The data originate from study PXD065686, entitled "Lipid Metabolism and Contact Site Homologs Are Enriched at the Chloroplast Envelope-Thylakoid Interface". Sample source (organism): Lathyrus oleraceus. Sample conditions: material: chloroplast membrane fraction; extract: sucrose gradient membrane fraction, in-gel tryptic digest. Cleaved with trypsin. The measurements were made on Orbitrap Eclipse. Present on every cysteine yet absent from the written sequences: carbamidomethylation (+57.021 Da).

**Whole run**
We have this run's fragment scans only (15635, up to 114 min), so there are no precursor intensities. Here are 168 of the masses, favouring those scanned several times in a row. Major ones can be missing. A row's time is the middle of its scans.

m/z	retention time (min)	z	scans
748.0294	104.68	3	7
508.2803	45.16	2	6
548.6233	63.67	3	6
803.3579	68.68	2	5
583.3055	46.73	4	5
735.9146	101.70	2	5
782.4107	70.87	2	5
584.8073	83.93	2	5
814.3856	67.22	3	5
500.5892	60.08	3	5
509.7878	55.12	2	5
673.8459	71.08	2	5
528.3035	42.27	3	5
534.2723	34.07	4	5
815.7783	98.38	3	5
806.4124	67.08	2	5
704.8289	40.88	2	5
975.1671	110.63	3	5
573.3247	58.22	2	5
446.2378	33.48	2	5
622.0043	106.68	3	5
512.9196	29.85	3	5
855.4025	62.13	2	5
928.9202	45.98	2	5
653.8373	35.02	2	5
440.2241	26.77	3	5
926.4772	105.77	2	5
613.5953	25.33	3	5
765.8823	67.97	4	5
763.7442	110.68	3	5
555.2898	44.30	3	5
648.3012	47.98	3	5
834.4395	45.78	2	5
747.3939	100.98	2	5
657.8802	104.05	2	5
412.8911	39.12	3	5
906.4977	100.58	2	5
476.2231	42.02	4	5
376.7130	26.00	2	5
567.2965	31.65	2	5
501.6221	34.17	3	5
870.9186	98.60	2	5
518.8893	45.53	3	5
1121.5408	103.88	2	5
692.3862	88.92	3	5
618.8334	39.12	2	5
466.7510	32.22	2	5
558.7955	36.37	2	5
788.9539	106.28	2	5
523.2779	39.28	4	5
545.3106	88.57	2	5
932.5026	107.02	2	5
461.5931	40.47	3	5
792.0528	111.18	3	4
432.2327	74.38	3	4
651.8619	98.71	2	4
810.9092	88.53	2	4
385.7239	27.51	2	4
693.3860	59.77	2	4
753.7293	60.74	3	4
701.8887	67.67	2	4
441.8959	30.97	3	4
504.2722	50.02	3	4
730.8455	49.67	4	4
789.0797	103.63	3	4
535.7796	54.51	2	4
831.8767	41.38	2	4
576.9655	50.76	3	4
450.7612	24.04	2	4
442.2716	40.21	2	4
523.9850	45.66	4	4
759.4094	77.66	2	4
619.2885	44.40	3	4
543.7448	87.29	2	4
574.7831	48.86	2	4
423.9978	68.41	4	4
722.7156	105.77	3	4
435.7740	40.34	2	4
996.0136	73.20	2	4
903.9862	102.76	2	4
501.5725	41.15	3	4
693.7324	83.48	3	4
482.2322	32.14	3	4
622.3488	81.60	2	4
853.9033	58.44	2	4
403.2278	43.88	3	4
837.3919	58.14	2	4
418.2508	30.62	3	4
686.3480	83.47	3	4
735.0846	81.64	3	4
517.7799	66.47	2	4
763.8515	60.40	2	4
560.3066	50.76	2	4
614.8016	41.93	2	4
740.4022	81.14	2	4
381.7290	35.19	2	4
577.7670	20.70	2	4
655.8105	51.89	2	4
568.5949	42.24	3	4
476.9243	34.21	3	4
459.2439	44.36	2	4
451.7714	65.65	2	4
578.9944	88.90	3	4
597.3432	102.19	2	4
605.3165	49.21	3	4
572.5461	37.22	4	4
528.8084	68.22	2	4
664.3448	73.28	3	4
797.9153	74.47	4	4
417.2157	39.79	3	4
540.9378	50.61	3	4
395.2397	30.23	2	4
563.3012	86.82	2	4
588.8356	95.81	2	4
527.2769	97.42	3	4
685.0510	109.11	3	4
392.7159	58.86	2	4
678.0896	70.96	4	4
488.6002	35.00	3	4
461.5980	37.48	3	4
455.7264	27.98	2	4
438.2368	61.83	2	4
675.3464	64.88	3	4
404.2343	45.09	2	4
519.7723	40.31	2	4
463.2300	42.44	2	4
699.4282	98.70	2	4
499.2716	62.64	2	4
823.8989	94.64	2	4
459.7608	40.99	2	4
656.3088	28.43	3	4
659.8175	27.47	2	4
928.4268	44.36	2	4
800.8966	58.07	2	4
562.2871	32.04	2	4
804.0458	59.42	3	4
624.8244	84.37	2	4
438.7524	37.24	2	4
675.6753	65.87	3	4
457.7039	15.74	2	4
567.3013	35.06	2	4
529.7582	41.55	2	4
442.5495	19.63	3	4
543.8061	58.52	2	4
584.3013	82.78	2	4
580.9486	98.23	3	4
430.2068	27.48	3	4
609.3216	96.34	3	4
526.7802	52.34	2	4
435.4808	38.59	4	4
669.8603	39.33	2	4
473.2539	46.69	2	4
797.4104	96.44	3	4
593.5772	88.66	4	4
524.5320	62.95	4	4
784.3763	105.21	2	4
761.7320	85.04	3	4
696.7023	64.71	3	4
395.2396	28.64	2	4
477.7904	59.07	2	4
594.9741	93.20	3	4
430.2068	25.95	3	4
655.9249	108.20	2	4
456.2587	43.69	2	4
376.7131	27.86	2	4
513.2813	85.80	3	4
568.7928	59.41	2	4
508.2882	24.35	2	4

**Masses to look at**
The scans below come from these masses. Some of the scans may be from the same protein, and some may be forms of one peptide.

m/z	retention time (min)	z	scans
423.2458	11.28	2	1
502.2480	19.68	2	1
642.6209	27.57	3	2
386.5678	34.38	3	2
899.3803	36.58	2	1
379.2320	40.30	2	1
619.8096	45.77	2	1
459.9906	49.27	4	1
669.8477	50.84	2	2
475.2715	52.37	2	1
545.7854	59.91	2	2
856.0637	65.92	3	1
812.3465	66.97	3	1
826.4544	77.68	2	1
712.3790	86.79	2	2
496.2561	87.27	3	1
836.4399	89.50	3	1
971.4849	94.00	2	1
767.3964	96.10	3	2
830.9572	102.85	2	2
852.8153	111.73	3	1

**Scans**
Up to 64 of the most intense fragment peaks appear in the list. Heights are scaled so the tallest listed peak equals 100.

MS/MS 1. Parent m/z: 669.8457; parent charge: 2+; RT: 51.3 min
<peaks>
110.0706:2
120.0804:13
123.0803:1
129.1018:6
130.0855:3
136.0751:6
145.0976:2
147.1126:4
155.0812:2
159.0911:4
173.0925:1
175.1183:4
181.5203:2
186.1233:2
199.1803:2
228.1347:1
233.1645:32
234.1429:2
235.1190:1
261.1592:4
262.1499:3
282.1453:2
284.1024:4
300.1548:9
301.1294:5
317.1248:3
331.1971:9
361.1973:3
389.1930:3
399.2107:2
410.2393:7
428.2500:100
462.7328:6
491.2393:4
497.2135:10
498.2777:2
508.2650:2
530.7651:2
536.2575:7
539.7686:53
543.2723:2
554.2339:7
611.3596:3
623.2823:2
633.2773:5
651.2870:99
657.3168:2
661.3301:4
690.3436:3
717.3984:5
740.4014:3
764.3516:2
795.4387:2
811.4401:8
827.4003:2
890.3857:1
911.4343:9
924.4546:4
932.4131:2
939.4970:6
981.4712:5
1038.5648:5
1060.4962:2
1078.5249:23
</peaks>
Proposed peptides:
1. FIPGPHFDPPSK (near certain)
From: EF-hand domain-containing protein (KIW84_046221, A0A9D4XQE1)
Ions assigned: 428.2500 = y(4), 651.2870 = internal PGPHFD, 539.7686 = y(10)++, 233.1645 = a(2), 1078.5249 = y(10), 120.0804 = imm(F), 497.2135 = internal PHFD, 911.4343 = b(8), 331.1971 = y(3), 536.2575 = internal PGPHF, 410.2393 = y(4)-H2O, 129.1018 = y(1)-H2O, 462.7328 = y(8)++, 981.4712 = y(9), 491.2393 = y(9)++, 147.1126 = y(1), 261.1592 = b(2), 661.3301 = p-NH3++, 924.4546 = y(8), 389.1930 = internal PGPH, 690.3436 = y(6), 130.0855 = y(1)-NH3, 282.1453 = internal PPS, 234.1429 = y(2), 827.4003 = y(7), 543.2723 = y(5), 110.0706 = imm(H), 530.7651 = y(10)-H2O++, 155.0812 = internal PG, 235.1190 = internal PH

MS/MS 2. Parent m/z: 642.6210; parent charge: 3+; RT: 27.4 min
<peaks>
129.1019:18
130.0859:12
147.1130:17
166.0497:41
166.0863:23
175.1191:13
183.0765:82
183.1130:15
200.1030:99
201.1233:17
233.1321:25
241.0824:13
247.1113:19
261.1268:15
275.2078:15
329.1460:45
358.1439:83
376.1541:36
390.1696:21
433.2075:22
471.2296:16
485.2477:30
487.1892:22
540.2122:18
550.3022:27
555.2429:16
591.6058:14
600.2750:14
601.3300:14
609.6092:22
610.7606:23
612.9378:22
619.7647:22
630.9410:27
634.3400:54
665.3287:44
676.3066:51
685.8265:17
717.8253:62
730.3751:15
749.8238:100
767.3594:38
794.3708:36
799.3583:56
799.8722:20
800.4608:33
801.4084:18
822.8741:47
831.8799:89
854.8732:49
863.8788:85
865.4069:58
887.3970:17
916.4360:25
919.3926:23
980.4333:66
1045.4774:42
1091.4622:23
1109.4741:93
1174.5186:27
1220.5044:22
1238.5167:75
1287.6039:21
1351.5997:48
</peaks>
Proposed peptides:
1. AQEVM(ox)LEEDAEDM(ox)QKK (near certain)
From: signal-recognition-particle GTPase (KIW84_031312, A0A9D4XQV9)
Ions assigned: 749.8238 = y(12)++, 200.1030 = b(2), 1109.4741 = y(9), 831.8799 = y(14)-CH4SO++, 863.8788 = y(14)++, 358.1439 = internal EVM(ox)-H2O, 183.0765 = b(2)-NH3, 1238.5167 = y(10), 980.4333 = y(8), 717.8253 = y(12)-CH4SO++, 865.4069 = y(7), 799.3583 = y(13)++, 676.3066 = y(11)++, 854.8732 = y(14)-H2O++, 1351.5997 = y(11), 329.1460 = b(3), 665.3287 = y(5), 1045.4774 = y(9)-CH4SO, 767.3594 = y(13)-CH4SO++, 794.3708 = y(6), 376.1541 = internal EVM(ox), 550.3022 = y(4), 1174.5186 = y(10)-CH4SO, 916.4360 = y(8)-CH4SO, 233.1321 = internal M(ox)L-CO, 1091.4622 = y(9)-H2O, 919.3926 = y(15)-NH3++, 610.7606 = y(10)-H2O++, 619.7647 = y(10)++, 1220.5044 = y(10)-H2O, 433.2075 = y(7)++, 1287.6039 = y(11)-CH4SO, 390.1696 = internal M(ox)LE, 247.1113 = internal VM(ox), 801.4084 = y(7)-CH4SO, 129.1019 = y(1)-H2O, 147.1130 = y(1), 555.2429 = y(9)++, 275.2078 = y(2), 261.1268 = internal M(ox)L, 730.3751 = y(6)-CH4SO, 601.3300 = y(5)-CH4SO, 130.0859 = y(1)-NH3

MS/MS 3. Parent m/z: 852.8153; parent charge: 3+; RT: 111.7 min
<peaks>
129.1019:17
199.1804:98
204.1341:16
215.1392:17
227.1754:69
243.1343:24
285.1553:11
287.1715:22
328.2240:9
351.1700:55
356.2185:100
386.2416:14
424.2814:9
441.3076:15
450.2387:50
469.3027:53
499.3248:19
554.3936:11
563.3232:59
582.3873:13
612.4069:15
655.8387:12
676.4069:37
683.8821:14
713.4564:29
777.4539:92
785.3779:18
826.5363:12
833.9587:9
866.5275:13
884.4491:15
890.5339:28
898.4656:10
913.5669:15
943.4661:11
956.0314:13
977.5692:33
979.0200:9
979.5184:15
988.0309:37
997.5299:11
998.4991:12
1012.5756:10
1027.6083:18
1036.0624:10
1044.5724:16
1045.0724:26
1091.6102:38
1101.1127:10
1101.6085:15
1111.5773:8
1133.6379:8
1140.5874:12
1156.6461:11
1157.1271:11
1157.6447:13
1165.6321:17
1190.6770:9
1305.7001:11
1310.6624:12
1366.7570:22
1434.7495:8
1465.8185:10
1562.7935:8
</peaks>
Proposed peptides:
1. LLELLGNLKQEDVNSLTILVM(ox)GK (near certain)
From: Translocase of chloroplast 34 (TOC34, Q41009)
Ions assigned: 356.2185 = b(3), 199.1804 = a(2), 777.4539 = y(7), 227.1754 = b(2), 563.3232 = y(5), 351.1700 = y(3), 469.3027 = b(4), 450.2387 = y(4), 1091.6102 = y(10), 676.4069 = y(6), 988.0309 = y(18)++, 977.5692 = y(9), 713.4564 = y(7)-CH4SO, 890.5339 = y(8), 1045.0724 = y(19)++ iso1, 243.1343 = internal LE, 287.1715 = y(3)-CH4SO, 1366.7570 = b(12), 499.3248 = y(5)-CH4SO, 1027.6083 = y(10)-CH4SO, 215.1392 = internal LT, 129.1019 = y(1)-H2O, 1165.6321 = y(21)++, 204.1341 = y(2), 1044.5724 = y(19)++, 441.3076 = a(4), 1101.6085 = y(20)++ iso1, 979.5184 = y(18)-NH3++, 612.4069 = y(6)-CH4SO, 913.5669 = y(9)-CH4SO, 386.2416 = y(4)-CH4SO, 683.8821 = b(12)++, 582.3873 = b(5), 866.5275 = b(8), 956.0314 = y(18)-CH4SO++, 826.5363 = y(8)-CH4SO, 554.3936 = a(5), 285.1553 = internal LGN, 1157.1271 = y(21)-NH3++, 1305.7001 = y(12), 1036.0624 = y(19)-NH3++, 1101.1127 = y(20)++, 1465.8185 = b(13), 1012.5756 = y(19)-CH4SO++, 328.2240 = a(3), 1190.6770 = y(11), 833.9587 = b(15)++, 979.0200 = y(18)-H2O++, 1434.7495 = y(13), 1133.6379 = y(21)-CH4SO++, 1562.7935 = y(14)

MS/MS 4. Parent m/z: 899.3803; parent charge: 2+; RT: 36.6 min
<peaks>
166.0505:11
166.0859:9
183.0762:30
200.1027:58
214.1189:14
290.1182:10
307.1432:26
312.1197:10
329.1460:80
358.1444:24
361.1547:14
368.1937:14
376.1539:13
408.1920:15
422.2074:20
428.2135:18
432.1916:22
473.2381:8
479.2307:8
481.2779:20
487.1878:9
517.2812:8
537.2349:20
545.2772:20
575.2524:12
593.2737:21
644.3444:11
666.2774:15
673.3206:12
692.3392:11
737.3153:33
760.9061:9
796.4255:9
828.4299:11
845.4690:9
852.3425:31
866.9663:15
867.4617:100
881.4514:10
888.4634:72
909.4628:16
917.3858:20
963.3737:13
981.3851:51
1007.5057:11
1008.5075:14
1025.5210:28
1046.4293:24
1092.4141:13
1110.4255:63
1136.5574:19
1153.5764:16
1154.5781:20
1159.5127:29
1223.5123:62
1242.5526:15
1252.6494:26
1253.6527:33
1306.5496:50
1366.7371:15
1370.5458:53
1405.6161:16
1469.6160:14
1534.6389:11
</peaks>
Against scan 2, the neutral mass is about 128.10 Da lighter. Recurring here: scan 2's b(2) and b(3). Moved by the same mass: scan 2's y(4) to 422.2074 (y(3) here), y(5) to 537.2349 (y(4) here), y(6) to 666.2774 (y(5) here), y(7) to 737.3153 (y(6) here), y(8) to 852.3425 (y(7) here).
Proposed peptides:
1. AQEVM(ox)LEEDAEDM(ox)QK (near certain)
From: signal-recognition-particle GTPase (KIW84_031312, A0A9D4XQV9)
Ions assigned: 329.1460 = b(3), 1110.4255 = y(9), 1223.5123 = y(10), 200.1027 = b(2), 1370.5458 = y(11), 981.3851 = y(8), 1306.5496 = y(11)-CH4SO, 737.3153 = y(6), 852.3425 = y(7), 183.0762 = b(2)-NH3, 1159.5127 = y(10)-CH4SO, 1046.4293 = y(9)-CH4SO, 358.1444 = internal EVM(ox)-H2O, 537.2349 = y(4), 422.2074 = y(3), 917.3858 = y(8)-CH4SO, 428.2135 = b(4), 1405.6161 = y(12)-CH4SO, 666.2774 = y(5), 1469.6160 = y(12), 376.1539 = internal EVM(ox), 963.3737 = y(8)-H2O, 1092.4141 = y(9)-H2O, 575.2524 = b(5), 673.3206 = y(6)-CH4SO, 312.1197 = b(3)-NH3, 473.2381 = y(4)-CH4SO
Further peaks fit a co-eluting peptide: AAAM(ox)ALVQHPVVNATCK/2 at m/z 898.96, with 214.1189 = b(3), 307.1432 = y(2), 361.1547 = b(4), 408.1920 = y(3), 432.1916 = b(5), 479.2307 = y(4), 545.2772 = b(6), 593.2737 = y(5), 644.3444 = b(7), 692.3392 = y(6), 888.4634 = y(8), 909.4628 = b(9), 1025.5210 = y(9), 1153.5764 = y(10), 1252.6494 = y(11)

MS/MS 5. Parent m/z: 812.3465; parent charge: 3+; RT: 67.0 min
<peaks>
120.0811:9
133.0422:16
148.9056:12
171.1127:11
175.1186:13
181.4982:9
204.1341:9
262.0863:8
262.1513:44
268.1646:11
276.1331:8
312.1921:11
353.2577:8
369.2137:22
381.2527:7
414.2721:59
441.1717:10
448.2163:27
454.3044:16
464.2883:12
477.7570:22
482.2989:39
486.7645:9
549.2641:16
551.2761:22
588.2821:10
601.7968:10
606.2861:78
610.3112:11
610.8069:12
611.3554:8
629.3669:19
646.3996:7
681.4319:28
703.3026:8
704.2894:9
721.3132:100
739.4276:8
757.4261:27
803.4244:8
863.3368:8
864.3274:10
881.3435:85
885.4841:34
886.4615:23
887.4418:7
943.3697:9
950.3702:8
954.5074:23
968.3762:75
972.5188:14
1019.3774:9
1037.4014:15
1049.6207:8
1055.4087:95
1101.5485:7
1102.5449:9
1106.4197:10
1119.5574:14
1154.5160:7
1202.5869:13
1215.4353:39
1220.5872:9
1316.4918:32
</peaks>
Proposed peptides:
1. TPLGIFQQSM(ox)TCSSCN(deam)GTGESR (near certain)
From: Chaperone protein dnaJ A6 (KIW84_052724, A0A9D4WQT0)
Ions assigned: 721.3132 = y(7), 1055.4087 = y(10), 881.3435 = y(8), 606.2861 = y(6), 968.3762 = y(9), 262.1513 = y(2), 482.2989 = b(5), 1215.4353 = y(11), 885.4841 = b(8), 1316.4918 = y(12), 757.4261 = b(7), 448.2163 = y(4), 954.5074 = b(9)-H2O, 369.2137 = b(4), 629.3669 = b(6), 549.2641 = y(5), 133.0422 = imm(C(cam)), 454.3044 = a(5), 1037.4014 = y(10)-H2O, 972.5188 = b(9), 1119.5574 = b(10), 175.1186 = y(1), 1202.5869 = b(11)-H2O, 464.2883 = b(5)-H2O, 312.1921 = b(3), 171.1127 = a(2), 268.1646 = internal PLG, 441.1717 = y(8)++, 120.0811 = imm(F), 704.2894 = y(7)-NH3, 1102.5449 = b(10)-H2O iso1, 262.0863 = internal TC, 950.3702 = y(9)-H2O, 611.3554 = b(6)-H2O, 276.1331 = internal FQ, 863.3368 = y(8)-H2O, 703.3026 = y(7)-H2O, 381.2527 = internal PLGI, 1101.5485 = b(10)-H2O

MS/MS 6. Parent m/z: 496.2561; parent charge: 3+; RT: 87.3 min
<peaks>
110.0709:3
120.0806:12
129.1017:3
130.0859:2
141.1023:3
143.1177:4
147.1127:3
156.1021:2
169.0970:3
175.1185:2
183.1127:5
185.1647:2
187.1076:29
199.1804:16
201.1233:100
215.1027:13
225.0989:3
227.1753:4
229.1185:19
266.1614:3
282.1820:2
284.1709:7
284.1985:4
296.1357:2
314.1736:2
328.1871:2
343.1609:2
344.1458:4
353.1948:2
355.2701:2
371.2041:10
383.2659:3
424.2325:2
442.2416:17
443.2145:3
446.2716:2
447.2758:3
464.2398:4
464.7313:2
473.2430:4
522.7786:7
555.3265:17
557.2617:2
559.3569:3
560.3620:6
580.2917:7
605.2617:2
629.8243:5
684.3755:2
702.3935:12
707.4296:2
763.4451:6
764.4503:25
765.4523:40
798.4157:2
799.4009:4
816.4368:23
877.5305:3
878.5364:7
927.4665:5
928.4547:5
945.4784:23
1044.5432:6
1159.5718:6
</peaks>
Proposed peptides:
1. DLVDVENFLASHK (near certain)
From: Carbamoyl phosphate synthase arginine-specific large chain, chloroplastic (KIW84_057661, A0A9D5AP59)
Ions assigned: 201.1233 = a(2), 187.1076 = internal VD-CO, 816.4368 = y(7), 945.4784 = y(8), 229.1185 = b(2), 555.3265 = y(5), 442.2416 = y(4), 215.1027 = internal VD, 120.0806 = imm(F), 702.3935 = y(6), 371.2041 = y(3), 580.2917 = y(10)++, 522.7786 = y(9)++, 284.1709 = y(2), 1044.5432 = y(9), 1159.5718 = y(10), 629.8243 = y(11)++, 927.4665 = y(8)-H2O, 928.4547 = y(8)-NH3, 473.2430 = y(8)++, 464.2398 = y(8)-H2O++, 344.1458 = internal DVE, 266.1614 = y(2)-H2O, 129.1017 = y(1)-H2O, 147.1127 = y(1), 110.0709 = imm(H), 443.2145 = b(4), 225.0989 = internal SH, 296.1357 = internal ASH, 343.1609 = internal VEN, 424.2325 = y(4)-H2O, 328.1871 = b(3), 314.1736 = internal VDV, 464.7313 = y(8)-NH3++, 130.0859 = y(1)-NH3, 353.1948 = y(3)-H2O
Further peaks fit a co-eluting peptide: LLGFLALSR/2 at m/z 495.31, with 175.1185 = y(1), 227.1753 = b(2), 284.1985 = b(3), 446.2716 = y(4), 559.3569 = y(5), 763.4451 = y(7)

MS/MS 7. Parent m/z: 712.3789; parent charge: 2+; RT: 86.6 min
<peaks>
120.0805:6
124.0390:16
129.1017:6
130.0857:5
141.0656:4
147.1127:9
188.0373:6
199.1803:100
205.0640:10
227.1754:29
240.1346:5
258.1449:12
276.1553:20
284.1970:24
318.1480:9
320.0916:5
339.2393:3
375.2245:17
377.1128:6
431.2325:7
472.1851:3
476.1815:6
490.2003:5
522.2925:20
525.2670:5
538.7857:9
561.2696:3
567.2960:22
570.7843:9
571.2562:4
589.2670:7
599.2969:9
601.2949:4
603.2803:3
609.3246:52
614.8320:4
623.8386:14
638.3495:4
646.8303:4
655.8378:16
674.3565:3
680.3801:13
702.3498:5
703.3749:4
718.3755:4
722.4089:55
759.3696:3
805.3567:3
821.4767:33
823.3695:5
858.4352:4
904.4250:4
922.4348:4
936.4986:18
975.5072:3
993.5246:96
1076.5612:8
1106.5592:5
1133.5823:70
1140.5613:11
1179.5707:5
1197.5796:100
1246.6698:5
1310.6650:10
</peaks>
Proposed peptides:
1. ILGM(ox)GDVLSFVEK (near certain)
From: signal-recognition-particle GTPase (KIW84_031312, A0A9D4XQV9)
Ions assigned: 199.1803 = a(2), 1197.5796 = y(11), 993.5246 = y(9), 1133.5823 = y(11)-CH4SO, 722.4089 = y(6), 609.3246 = y(5), 821.4767 = y(7), 227.1754 = b(2), 284.1970 = b(3), 567.2960 = y(11)-CH4SO++, 522.2925 = y(4), 276.1553 = y(2), 936.4986 = y(8), 375.2245 = y(3), 655.8378 = y(12)++, 623.8386 = y(12)-CH4SO++, 680.3801 = p-CH4SO++, 258.1449 = y(2)-H2O, 1140.5613 = y(10), 205.0640 = internal GM(ox), 1310.6650 = y(12), 599.2969 = y(11)++, 318.1480 = internal LGM(ox), 147.1127 = y(1), 538.7857 = y(10)-CH4SO++, 570.7843 = y(10)++, 1076.5612 = y(10)-CH4SO, 431.2325 = b(4), 120.0805 = imm(F), 129.1017 = y(1)-H2O, 377.1128 = internal GM(ox)GD, 1179.5707 = y(11)-H2O, 702.3498 = b(7), 1246.6698 = y(12)-CH4SO, 130.0857 = y(1)-NH3, 320.0916 = internal M(ox)GD, 638.3495 = b(7)-CH4SO, 646.8303 = y(12)-H2O++, 703.3749 = p-H2O++, 603.2803 = b(6), 674.3565 = a(7), 975.5072 = y(9)-H2O

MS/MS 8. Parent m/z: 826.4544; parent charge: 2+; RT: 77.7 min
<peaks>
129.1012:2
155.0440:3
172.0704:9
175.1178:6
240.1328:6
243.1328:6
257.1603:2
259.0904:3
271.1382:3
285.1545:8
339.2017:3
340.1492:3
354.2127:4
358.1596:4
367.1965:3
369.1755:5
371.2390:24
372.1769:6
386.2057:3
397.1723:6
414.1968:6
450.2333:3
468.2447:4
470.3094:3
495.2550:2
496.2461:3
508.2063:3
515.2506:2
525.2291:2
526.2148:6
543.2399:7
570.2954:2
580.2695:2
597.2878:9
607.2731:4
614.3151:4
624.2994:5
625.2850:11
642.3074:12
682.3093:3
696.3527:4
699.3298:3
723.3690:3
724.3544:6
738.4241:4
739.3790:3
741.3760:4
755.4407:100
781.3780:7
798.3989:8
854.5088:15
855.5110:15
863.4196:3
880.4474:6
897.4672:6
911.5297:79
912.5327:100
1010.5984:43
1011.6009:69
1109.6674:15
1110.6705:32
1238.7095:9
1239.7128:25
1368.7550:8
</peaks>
Proposed peptides:
1. GNLEEVVGVPTSVPVR (near certain)
From: Rhodanese domain-containing protein (KIW84_024407, A0A9D4YGF7)
Ions assigned: 755.4407 = y(7), 911.5297 = y(9), 1010.5984 = y(10), 371.2390 = y(3), 855.5110 = y(8) iso1, 1109.6674 = y(11), 854.5088 = y(8), 642.3074 = b(6), 625.2850 = b(6)-NH3, 172.0704 = b(2), 1238.7095 = y(12), 285.1545 = b(3), 798.3989 = b(8), 781.3780 = b(8)-NH3, 543.2399 = b(5), 880.4474 = b(9)-NH3, 526.2148 = b(5)-NH3, 175.1178 = y(1), 397.1723 = b(4)-NH3, 724.3544 = b(7)-NH3, 414.1968 = b(4), 897.4672 = b(9), 243.1328 = internal LE, 372.1769 = internal LEE, 624.2994 = b(6)-H2O, 354.2127 = y(3)-NH3, 358.1596 = internal EEV, 741.3760 = b(7), 614.3151 = a(6), 155.0440 = b(2)-NH3, 340.1492 = internal EEV-H2O, 723.3690 = b(7)-H2O, 386.2057 = a(4), 259.0904 = internal EE, 470.3094 = y(4), 525.2291 = b(5)-H2O, 257.1603 = a(3)

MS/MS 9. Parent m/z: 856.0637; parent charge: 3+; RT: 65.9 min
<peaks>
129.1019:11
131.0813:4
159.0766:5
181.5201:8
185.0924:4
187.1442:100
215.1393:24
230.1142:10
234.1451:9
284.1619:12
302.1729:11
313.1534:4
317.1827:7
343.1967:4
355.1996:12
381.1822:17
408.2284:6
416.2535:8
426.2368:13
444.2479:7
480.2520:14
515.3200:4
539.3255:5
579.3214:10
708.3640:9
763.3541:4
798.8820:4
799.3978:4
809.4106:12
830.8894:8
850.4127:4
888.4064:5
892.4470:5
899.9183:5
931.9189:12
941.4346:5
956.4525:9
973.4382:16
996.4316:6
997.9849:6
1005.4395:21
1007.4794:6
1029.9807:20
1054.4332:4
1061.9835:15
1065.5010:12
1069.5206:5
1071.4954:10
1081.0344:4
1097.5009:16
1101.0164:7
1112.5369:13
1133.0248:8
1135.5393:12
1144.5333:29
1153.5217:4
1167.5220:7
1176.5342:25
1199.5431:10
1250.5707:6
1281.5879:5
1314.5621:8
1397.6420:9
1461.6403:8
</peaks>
Proposed peptides: no peptide assigned

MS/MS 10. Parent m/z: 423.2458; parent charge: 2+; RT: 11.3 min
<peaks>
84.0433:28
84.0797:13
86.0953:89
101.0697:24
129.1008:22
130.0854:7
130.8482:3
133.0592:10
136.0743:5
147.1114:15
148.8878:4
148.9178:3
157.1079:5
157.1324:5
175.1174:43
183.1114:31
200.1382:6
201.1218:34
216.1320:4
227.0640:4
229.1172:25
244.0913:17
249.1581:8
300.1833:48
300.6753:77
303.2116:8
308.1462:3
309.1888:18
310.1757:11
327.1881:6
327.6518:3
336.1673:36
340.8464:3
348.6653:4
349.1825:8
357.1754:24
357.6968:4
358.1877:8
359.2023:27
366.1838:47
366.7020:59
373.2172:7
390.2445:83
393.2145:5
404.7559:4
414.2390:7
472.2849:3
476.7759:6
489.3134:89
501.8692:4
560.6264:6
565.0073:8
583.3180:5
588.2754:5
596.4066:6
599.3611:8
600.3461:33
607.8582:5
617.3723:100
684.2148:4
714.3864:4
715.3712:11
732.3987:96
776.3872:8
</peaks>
Proposed peptides:
1. LDQVSKR (near certain)
From: Tic21 (Q09S70)
Ions assigned: 617.3723 = y(5), 732.3987 = y(6), 489.3134 = y(4), 86.0953 = imm(L/I), 390.2445 = y(3), 300.6753 = y(5)-NH3++, 366.7020 = y(6)++, 300.1833 = y(5)-H2O++, 175.1174 = y(1), 201.1218 = a(2), 600.3461 = y(5)-NH3, 84.0433 = imm(Q-NH3), 229.1172 = b(2), 357.1754 = b(3), 101.0697 = imm(Q), 309.1888 = y(5)++, 244.0913 = internal DQ, 84.0797 = imm(K-NH3), 715.3712 = y(6)-NH3, 599.3611 = y(5)-H2O, 303.2116 = y(2), 358.1877 = y(6)-NH3++, 414.2390 = p-H2O++, 373.2172 = y(3)-NH3, 157.1079 = y(1)-H2O, 357.6968 = y(6)-H2O++, 216.1320 = internal SK, 714.3864 = y(6)-H2O, 472.2849 = y(4)-NH3

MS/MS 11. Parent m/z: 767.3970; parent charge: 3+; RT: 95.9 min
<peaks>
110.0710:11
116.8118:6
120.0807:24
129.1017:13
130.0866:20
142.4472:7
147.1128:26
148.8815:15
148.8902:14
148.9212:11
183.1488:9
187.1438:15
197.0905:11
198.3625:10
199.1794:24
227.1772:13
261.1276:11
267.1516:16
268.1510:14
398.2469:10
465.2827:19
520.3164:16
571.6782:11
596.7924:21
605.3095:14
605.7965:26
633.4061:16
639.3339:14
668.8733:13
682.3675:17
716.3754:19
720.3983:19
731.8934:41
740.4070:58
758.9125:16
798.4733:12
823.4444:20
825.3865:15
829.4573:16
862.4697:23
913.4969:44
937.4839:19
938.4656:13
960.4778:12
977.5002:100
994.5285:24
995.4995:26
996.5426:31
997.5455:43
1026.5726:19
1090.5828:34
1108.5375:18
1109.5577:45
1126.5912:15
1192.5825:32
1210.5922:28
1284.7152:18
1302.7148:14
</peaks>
Proposed peptides: unidentified
Several fragments fit a peptide of similar m/z: IITHPNFNGNTLDNDIM(ox)LIK/3 at m/z 767.06, with 147.1128 = y(1), 227.1772 = b(2), 465.2827 = b(4), 520.3164 = y(4), 823.4444 = b(7), 862.4697 = y(7), 937.4839 = b(8), 977.5002 = y(8), 1090.5828 = y(9)

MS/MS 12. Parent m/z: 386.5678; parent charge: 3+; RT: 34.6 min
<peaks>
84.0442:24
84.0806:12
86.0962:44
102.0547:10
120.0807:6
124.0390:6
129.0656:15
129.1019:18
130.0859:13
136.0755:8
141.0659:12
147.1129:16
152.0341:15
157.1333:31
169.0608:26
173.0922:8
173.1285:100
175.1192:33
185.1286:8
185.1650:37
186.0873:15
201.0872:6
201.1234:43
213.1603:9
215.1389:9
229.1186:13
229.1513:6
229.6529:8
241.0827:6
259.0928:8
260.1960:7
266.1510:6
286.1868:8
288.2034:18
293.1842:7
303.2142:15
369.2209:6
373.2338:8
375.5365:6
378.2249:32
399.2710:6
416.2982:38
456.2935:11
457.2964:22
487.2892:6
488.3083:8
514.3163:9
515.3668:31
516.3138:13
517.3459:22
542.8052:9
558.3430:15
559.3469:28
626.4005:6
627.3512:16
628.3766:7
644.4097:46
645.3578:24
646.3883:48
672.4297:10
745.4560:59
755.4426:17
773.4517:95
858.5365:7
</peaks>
Proposed peptides:
1. VEAIVETIKR (near certain)
From: ATP synthase epsilon chain, chloroplastic (atpE, P05039)
Ions assigned: 745.4560 = y(6), 646.3883 = y(5), 86.0962 = imm(L/I), 201.1234 = a(2), 416.2982 = y(3), 175.1192 = y(1), 84.0442 = imm(E-H2O), 517.3459 = y(4), 303.2142 = y(2), 229.1186 = b(2), 84.0806 = imm(K-NH3), 102.0547 = imm(E), 286.1868 = y(2)-NH3, 373.2338 = y(6)++, 858.5365 = y(7), 628.3766 = y(5)-H2O, 399.2710 = y(3)-NH3

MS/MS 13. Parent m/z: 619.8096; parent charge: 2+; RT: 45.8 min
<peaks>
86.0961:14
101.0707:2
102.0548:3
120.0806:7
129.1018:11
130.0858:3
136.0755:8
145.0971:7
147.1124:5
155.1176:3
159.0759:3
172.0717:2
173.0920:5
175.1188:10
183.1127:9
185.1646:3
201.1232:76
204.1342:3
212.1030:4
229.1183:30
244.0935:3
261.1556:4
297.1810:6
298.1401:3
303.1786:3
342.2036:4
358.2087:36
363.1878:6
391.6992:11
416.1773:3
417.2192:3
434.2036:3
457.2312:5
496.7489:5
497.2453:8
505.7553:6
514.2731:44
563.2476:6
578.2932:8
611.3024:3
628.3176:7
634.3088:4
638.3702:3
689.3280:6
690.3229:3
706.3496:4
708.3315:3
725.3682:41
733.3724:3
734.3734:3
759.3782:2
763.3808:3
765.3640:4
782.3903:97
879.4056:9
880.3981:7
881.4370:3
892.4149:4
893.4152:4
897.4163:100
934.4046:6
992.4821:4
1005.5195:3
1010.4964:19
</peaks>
Proposed peptides:
1. N(deam)LIDGPNPNQR (near certain)
From: Translocase of chloroplast 34 (TOC34, Q41009)
Ions assigned: 897.4163 = y(8), 782.3903 = y(7), 201.1232 = a(2), 514.2731 = y(4), 725.3682 = y(6), 229.1183 = b(2), 1010.4964 = y(9), 86.0961 = imm(L/I), 391.6992 = y(7)++, 175.1188 = y(1), 879.4056 = y(8)-H2O, 497.2453 = y(4)-NH3, 880.3981 = y(8)-NH3, 628.3176 = y(5), 363.1878 = y(6)++, 505.7553 = y(9)++, 457.2312 = b(4), 496.7489 = y(9)-H2O++, 765.3640 = y(7)-NH3, 342.2036 = b(3), 212.1030 = internal PN, 992.4821 = y(9)-H2O, 611.3024 = b(6), 303.1786 = y(2), 417.2192 = y(3), 101.0707 = imm(Q)

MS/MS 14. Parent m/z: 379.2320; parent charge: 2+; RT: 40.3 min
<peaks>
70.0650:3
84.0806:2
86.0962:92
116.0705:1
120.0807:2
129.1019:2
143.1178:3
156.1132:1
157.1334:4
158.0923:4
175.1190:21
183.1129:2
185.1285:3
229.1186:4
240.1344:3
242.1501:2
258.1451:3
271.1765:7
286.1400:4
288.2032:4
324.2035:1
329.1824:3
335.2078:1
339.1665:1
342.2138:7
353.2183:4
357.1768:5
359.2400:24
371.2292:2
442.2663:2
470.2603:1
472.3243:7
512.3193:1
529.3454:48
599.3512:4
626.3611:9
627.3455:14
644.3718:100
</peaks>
Proposed peptides:
1. IDGLALR (near certain)
From: Carbamoyl phosphate synthase arginine-specific large chain, chloroplastic (KIW84_057661, A0A9D5AP59)
Ions assigned: 644.3718 = y(6), 86.0962 = imm(L/I), 529.3454 = y(5), 359.2400 = y(3), 175.1190 = y(1), 627.3455 = y(6)-NH3, 626.3611 = y(6)-H2O, 472.3243 = y(4), 271.1765 = y(2)-NH3, 342.2138 = y(3)-NH3, 357.1768 = internal DGLA, 286.1400 = b(3), 288.2032 = y(2), 229.1186 = b(2), 158.0923 = y(1)-NH3, 157.1334 = internal LA-CO, 258.1451 = a(3), 185.1285 = internal LA, 242.1501 = internal GLA, 442.2663 = a(5), 512.3193 = y(5)-NH3, 470.2603 = b(5)

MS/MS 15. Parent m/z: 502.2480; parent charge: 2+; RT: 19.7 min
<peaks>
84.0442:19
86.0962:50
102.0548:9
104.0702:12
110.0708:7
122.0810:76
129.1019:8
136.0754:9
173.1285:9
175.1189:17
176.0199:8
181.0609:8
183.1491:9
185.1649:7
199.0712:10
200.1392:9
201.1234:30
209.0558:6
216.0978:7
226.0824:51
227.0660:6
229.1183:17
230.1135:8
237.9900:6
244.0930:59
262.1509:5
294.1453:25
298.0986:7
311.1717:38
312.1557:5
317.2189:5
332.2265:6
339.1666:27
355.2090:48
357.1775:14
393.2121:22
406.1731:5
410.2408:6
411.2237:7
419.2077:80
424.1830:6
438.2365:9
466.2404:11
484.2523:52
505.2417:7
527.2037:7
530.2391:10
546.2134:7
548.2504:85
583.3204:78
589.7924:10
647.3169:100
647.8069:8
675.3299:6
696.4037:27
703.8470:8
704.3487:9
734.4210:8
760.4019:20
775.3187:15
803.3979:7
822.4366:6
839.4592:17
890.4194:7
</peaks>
Proposed peptides:
1. ENIVEPM(ox)R (near certain)
From: signal-recognition-particle GTPase (KIW84_031312, A0A9D4XQV9)
Ions assigned: 647.3169 = y(5), 548.2504 = y(4), 419.2077 = y(3), 583.3204 = y(5)-CH4SO, 244.0930 = b(2), 484.2523 = y(4)-CH4SO, 226.0824 = b(2)-H2O, 86.0962 = imm(L/I), 355.2090 = y(3)-CH4SO, 201.1234 = internal VE-CO, 696.4037 = y(6)-CH4SO, 339.1666 = b(3)-H2O, 760.4019 = y(6), 84.0442 = imm(E-H2O), 175.1189 = y(1), 229.1183 = internal VE, 357.1775 = b(3), 530.2391 = y(4)-H2O, 102.0548 = a(1), 438.2365 = b(4)-H2O, 216.0978 = a(2), 227.0660 = b(2)-NH3

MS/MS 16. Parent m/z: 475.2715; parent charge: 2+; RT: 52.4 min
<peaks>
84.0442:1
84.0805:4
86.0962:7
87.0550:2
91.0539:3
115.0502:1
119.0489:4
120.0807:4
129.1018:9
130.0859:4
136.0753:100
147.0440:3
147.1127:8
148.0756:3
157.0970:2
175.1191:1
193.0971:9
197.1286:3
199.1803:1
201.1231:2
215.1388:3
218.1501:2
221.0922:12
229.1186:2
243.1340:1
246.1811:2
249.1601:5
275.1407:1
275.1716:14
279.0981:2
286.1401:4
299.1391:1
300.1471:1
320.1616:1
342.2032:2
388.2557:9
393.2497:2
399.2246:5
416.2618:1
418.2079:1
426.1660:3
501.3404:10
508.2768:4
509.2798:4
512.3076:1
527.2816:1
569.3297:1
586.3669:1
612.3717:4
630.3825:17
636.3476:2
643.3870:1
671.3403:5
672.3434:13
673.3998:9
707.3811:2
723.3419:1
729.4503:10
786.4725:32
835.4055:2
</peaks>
Proposed peptides:
1. YGVELIGAK (near certain)
From: Carbamoyl phosphate synthase arginine-specific large chain, chloroplastic (KIW84_057661, A0A9D5AP59)
Ions assigned: 136.0753 = imm(Y), 786.4725 = y(8), 630.3825 = y(6), 275.1716 = y(3), 221.0922 = b(2), 729.4503 = y(7), 501.3404 = y(5), 193.0971 = a(2), 129.1018 = y(1)-H2O, 388.2557 = y(4), 147.1127 = y(1), 86.0962 = imm(L/I), 399.2246 = internal GVEL, 130.0859 = y(1)-NH3, 84.0805 = imm(K-NH3), 286.1401 = internal GVE, 612.3717 = y(6)-H2O, 215.1388 = internal EL-CO, 218.1501 = y(2), 229.1186 = internal VE, 157.0970 = internal GV, 201.1231 = y(2)-NH3, 342.2032 = internal VEL, 320.1616 = b(3), 243.1340 = internal EL, 84.0442 = imm(E-H2O)

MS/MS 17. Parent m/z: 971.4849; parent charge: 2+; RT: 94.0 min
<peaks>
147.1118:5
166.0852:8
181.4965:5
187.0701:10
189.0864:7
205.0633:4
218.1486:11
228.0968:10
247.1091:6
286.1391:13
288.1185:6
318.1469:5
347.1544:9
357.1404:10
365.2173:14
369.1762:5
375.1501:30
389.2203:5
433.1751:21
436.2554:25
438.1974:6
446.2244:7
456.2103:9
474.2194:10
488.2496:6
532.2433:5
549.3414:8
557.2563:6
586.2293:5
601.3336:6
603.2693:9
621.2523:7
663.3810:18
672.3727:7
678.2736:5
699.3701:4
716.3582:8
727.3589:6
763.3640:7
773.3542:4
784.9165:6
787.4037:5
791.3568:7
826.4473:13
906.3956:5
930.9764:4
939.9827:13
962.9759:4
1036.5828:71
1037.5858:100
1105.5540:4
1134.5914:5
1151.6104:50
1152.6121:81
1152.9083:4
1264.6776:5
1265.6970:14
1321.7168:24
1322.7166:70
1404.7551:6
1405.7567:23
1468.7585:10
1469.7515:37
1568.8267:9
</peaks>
Proposed peptides:
1. STGEVM(ox)GIDPLYNIAFAK (near certain)
From: Carbamoyl phosphate synthase arginine-specific large chain, chloroplastic (KIW84_057661, A0A9D5AP59)
Ions assigned: 1036.5828 = y(9), 1151.6104 = y(10), 375.1501 = b(4), 436.2554 = y(4), 1321.7168 = y(12), 433.1751 = internal GEVM(ox), 663.3810 = y(6), 365.2173 = y(3), 286.1391 = internal GEV, 826.4473 = y(7), 218.1486 = y(2), 474.2194 = b(5), 1468.7585 = y(13), 228.0968 = b(3)-H2O, 357.1404 = b(4)-H2O, 347.1544 = a(4), 456.2103 = b(5)-H2O, 549.3414 = y(5), 763.3640 = a(8), 791.3568 = b(8), 189.0864 = b(2), 621.2523 = b(6), 672.3727 = internal PLYNIA, 446.2244 = a(5), 727.3589 = b(8)-CH4SO, 488.2496 = internal PLYN, 601.3336 = internal PLYNI, 288.1185 = internal TGE, 1404.7551 = y(13)-CH4SO, 557.2563 = b(6)-CH4SO, 318.1469 = internal M(ox)GI, 906.3956 = b(9), 1134.5914 = y(10)-NH3, 1264.6776 = y(11), 147.1118 = y(1), 678.2736 = b(7), 773.3542 = b(8)-H2O, 962.9759 = p-NH3++

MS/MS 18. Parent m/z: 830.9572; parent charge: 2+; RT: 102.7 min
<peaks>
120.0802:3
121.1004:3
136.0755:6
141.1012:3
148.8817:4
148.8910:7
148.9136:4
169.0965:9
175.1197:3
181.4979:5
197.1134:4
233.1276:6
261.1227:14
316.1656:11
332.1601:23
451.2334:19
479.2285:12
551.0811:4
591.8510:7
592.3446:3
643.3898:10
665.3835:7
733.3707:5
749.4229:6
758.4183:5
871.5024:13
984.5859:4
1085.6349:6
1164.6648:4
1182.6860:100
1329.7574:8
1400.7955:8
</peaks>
Proposed peptides:
1. YPAFPTILDINQIR (near certain)
From: 3-hydroxyacyl-[acyl-carrier-protein] dehydratase (KIW84_072486, A0A9D4VLV9)
Ions assigned: 1182.6860 = y(10), 332.1601 = b(3), 451.2334 = a(4), 261.1227 = b(2), 871.5024 = y(7), 479.2285 = b(4), 316.1656 = internal PAF, 643.3898 = y(5), 169.0965 = internal PA, 1329.7574 = y(11), 1400.7955 = y(12), 665.3835 = y(11)++, 591.8510 = y(10)++, 1085.6349 = y(9), 749.4229 = y(13)++, 136.0755 = imm(Y), 233.1276 = a(2), 758.4183 = y(6), 984.5859 = y(8), 141.1012 = internal PA-CO, 175.1197 = y(1), 120.0802 = imm(F)

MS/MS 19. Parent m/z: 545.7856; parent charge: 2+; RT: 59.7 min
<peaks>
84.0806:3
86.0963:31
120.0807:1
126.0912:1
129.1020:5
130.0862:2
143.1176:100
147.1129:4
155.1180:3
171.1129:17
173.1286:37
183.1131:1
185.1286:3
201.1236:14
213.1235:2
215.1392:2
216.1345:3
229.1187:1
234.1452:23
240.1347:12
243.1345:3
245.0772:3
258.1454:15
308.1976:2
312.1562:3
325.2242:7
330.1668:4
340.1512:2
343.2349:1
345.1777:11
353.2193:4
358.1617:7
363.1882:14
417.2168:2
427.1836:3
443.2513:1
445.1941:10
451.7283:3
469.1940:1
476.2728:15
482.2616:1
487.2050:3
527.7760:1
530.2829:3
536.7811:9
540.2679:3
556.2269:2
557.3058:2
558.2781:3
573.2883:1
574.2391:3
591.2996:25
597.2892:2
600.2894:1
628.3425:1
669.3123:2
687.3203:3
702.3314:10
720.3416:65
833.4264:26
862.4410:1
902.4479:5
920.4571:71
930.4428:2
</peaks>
Proposed peptides:
1. GLSLEDIESK (near certain)
From: Major facilitator superfamily (MFS) profile domain-containing protein (KIW84_075686, A0A9D4VW02)
Ions assigned: 143.1176 = a(2), 920.4571 = y(8), 720.3416 = y(6), 173.1286 = internal LS-CO, 86.0963 = imm(L/I), 833.4264 = y(7), 591.2996 = y(5), 234.1452 = y(2), 171.1129 = b(2), 476.2728 = y(4), 258.1454 = b(3), 363.1882 = y(3), 201.1236 = internal LS, 240.1347 = b(3)-H2O, 345.1777 = y(3)-H2O, 445.1941 = internal SLED, 702.3314 = y(6)-H2O, 536.7811 = p-H2O++, 358.1617 = internal LED, 129.1020 = y(1)-H2O, 902.4479 = y(8)-H2O, 353.2193 = b(4)-H2O, 147.1129 = y(1), 330.1668 = internal SLE, 487.2050 = internal EDIE, 243.1345 = internal LE, 451.7283 = y(8)-H2O++, 312.1562 = internal SLE-H2O, 216.1345 = y(2)-H2O, 245.0772 = internal ED, 84.0806 = imm(K-NH3), 417.2168 = y(7)++, 130.0862 = y(1)-NH3, 340.1512 = internal LED-H2O, 597.2892 = b(6)-H2O, 215.1392 = internal LE-CO, 229.1187 = internal DI, 443.2513 = internal LSLE, 183.1131 = internal LS-H2O, 482.2616 = b(5)-H2O, 573.2883 = y(5)-H2O

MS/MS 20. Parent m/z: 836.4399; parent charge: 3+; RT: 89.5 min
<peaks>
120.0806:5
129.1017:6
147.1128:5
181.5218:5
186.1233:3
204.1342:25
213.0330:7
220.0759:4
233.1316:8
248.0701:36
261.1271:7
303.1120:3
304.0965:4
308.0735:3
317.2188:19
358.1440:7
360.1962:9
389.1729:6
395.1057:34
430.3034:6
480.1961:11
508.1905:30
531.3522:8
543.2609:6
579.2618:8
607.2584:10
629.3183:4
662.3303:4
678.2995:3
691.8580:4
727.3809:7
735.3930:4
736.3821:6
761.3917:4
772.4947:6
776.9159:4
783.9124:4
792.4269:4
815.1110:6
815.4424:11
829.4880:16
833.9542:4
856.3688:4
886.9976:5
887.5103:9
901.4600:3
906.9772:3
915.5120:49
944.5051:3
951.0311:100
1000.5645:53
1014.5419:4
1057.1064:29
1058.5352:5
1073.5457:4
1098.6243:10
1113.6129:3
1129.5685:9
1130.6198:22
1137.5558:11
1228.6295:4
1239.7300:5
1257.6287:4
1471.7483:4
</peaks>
Proposed peptides:
1. SCM(ox)LVAGDVYRPAAIDQLTILGK (near certain)
From: signal-recognition-particle GTPase (KIW84_031312, A0A9D4XQV9)
Ions assigned: 951.0311 = y(18)++, 1000.5645 = y(19)++, 915.5120 = y(17)++, 248.0701 = b(2), 395.1057 = b(3), 508.1905 = b(4), 1057.1064 = y(20)++, 204.1342 = y(2), 1130.6198 = y(21)++, 317.2188 = y(3), 829.4880 = y(15)++, 480.1961 = a(4), 815.4424 = p-CH4SO+++ iso1, 607.2584 = b(5), 1098.6243 = y(21)-CH4SO++, 360.1962 = internal M(ox)LV, 233.1316 = internal M(ox)L-CO, 531.3522 = y(5), 579.2618 = a(5), 261.1271 = internal M(ox)L, 430.3034 = y(4), 129.1017 = y(1)-H2O, 772.4947 = y(7), 815.1110 = p-CH4SO+++, 543.2609 = b(5)-CH4SO, 1239.7300 = y(12), 886.9976 = y(16)++, 147.1128 = y(1), 220.0759 = a(2), 186.1233 = y(2)-H2O, 678.2995 = b(6), 308.0735 = internal CM(ox)

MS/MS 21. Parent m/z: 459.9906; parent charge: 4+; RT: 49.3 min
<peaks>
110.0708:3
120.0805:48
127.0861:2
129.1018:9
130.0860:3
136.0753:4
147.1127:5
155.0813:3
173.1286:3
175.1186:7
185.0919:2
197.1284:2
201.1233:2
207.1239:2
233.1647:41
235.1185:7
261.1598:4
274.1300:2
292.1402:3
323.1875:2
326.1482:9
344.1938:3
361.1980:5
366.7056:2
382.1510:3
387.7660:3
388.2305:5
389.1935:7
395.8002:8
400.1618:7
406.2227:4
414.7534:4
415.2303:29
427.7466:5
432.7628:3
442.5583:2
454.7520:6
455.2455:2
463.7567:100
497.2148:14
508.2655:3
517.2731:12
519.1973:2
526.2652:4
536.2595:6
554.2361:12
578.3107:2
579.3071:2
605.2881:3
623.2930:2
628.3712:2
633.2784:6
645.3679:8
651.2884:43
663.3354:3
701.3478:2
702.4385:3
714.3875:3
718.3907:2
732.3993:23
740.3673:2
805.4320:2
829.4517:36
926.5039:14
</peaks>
Against scan 1, the neutral mass is about 498.26 Da heavier. The peaks in common include that scan's b(2). Shifted by that mass, divided by the ion's charge: scan 1's y(1) to 645.3679 (y(5) here), y(2) to 732.3993 (y(6) here), y(3) to 829.4517 (y(7) here), y(4) to 926.5039 (y(8) here), y(9)++ to 740.3673 (y(13)++ here).
Proposed peptides:
1. FIPGPHFDPPSKENVR (near certain)
From: EF-hand domain-containing protein (KIW84_046221, A0A9D4XQE1)
Ions assigned: 463.7567 = y(8)++, 120.0805 = imm(F), 651.2884 = internal PGPHFD, 233.1647 = a(2), 829.4517 = y(7), 415.2303 = b(4), 732.3993 = y(6), 926.5039 = y(8), 497.2148 = internal PHFD, 517.2731 = y(4), 645.3679 = y(5), 175.1186 = y(1), 400.1618 = internal HFD, 389.1935 = internal PGPH, 235.1185 = internal PH, 454.7520 = y(8)-H2O++, 536.2595 = internal PGPHF, 388.2305 = y(3), 261.1598 = b(2), 406.2227 = y(7)-H2O++, 526.2652 = y(14)+++, 110.0708 = imm(H), 155.0813 = internal PG, 663.3354 = y(11)++, 292.1402 = internal GPH, 714.3875 = y(6)-H2O, 207.1239 = internal PH-CO, 185.0919 = internal PS, 366.7056 = y(6)++, 455.2455 = y(8)-NH3++, 323.1875 = y(5)++, 127.0861 = internal PG-CO, 740.3673 = y(13)++, 442.5583 = y(11)+++

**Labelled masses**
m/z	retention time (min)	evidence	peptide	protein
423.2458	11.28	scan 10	LDQVSKR	Tic21 (Q09S70)
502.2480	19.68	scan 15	ENIVEPM(ox)R	signal-recognition-particle GTPase (A0A9D4XQV9)
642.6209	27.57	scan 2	AQEVM(ox)LEEDAEDM(ox)QKK	signal-recognition-particle GTPase (A0A9D4XQV9)
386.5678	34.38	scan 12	VEAIVETIKR	atpE
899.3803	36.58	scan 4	AQEVM(ox)LEEDAEDM(ox)QK	signal-recognition-particle GTPase (A0A9D4XQV9)
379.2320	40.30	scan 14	IDGLALR	Carbamoyl phosphate synthase arginine-specific large chain, chloroplastic (A0A9D5AP59)
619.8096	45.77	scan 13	N(deam)LIDGPNPNQR	TOC34
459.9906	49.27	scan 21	FIPGPHFDPPSKENVR	EF-hand domain-containing protein (A0A9D4XQE1)
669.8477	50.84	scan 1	FIPGPHFDPPSK	EF-hand domain-containing protein (A0A9D4XQE1)
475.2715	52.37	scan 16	YGVELIGAK	Carbamoyl phosphate synthase arginine-specific large chain, chloroplastic (A0A9D5AP59)
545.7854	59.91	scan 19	GLSLEDIESK	Major facilitator superfamily (MFS) profile domain-containing protein (A0A9D4VW02)
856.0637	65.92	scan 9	unknown	-
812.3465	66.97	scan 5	TPLGIFQQSM(ox)TCSSCN(deam)GTGESR	Chaperone protein dnaJ A6 (A0A9D4WQT0)
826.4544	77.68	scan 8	GNLEEVVGVPTSVPVR	Rhodanese domain-containing protein (A0A9D4YGF7)
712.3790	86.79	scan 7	ILGM(ox)GDVLSFVEK	signal-recognition-particle GTPase (A0A9D4XQV9)
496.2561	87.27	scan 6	DLVDVENFLASHK	Carbamoyl phosphate synthase arginine-specific large chain, chloroplastic (A0A9D5AP59)
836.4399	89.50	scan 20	SCM(ox)LVAGDVYRPAAIDQLTILGK	signal-recognition-particle GTPase (A0A9D4XQV9)
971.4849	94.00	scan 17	STGEVM(ox)GIDPLYNIAFAK	Carbamoyl phosphate synthase arginine-specific large chain, chloroplastic (A0A9D5AP59)
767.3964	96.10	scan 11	unknown	-
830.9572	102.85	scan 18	YPAFPTILDINQIR	3-hydroxyacyl-[acyl-carrier-protein] dehydratase (A0A9D4VLV9)
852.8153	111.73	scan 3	LLELLGNLKQEDVNSLTILVM(ox)GK	TOC34

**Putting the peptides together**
- Scans 1 and 21: 2 peptides of EF-hand domain-containing protein (KIW84_046221, A0A9D4XQE1). These scans cover residues 57-72 of its 166 residues.
- Scans 2, 4, 7, 15 and 20: 5 peptides of signal-recognition-particle GTPase (KIW84_031312, A0A9D4XQV9). These scans cover residues 96-103, 201-223 and 364-392 of its 561 residues.
- Scans 3 and 13: 2 peptides of Translocase of chloroplast 34 (TOC34, Q41009). These scans cover residues 25-47 and 255-265 of its 310 residues.
- Scans 6, 14, 16 and 17: 4 peptides of Carbamoyl phosphate synthase arginine-specific large chain, chloroplastic (KIW84_057661, A0A9D5AP59). These scans cover residues 189-197, 545-557, 1004-1021 and 1116-1122 of its 1169 residues.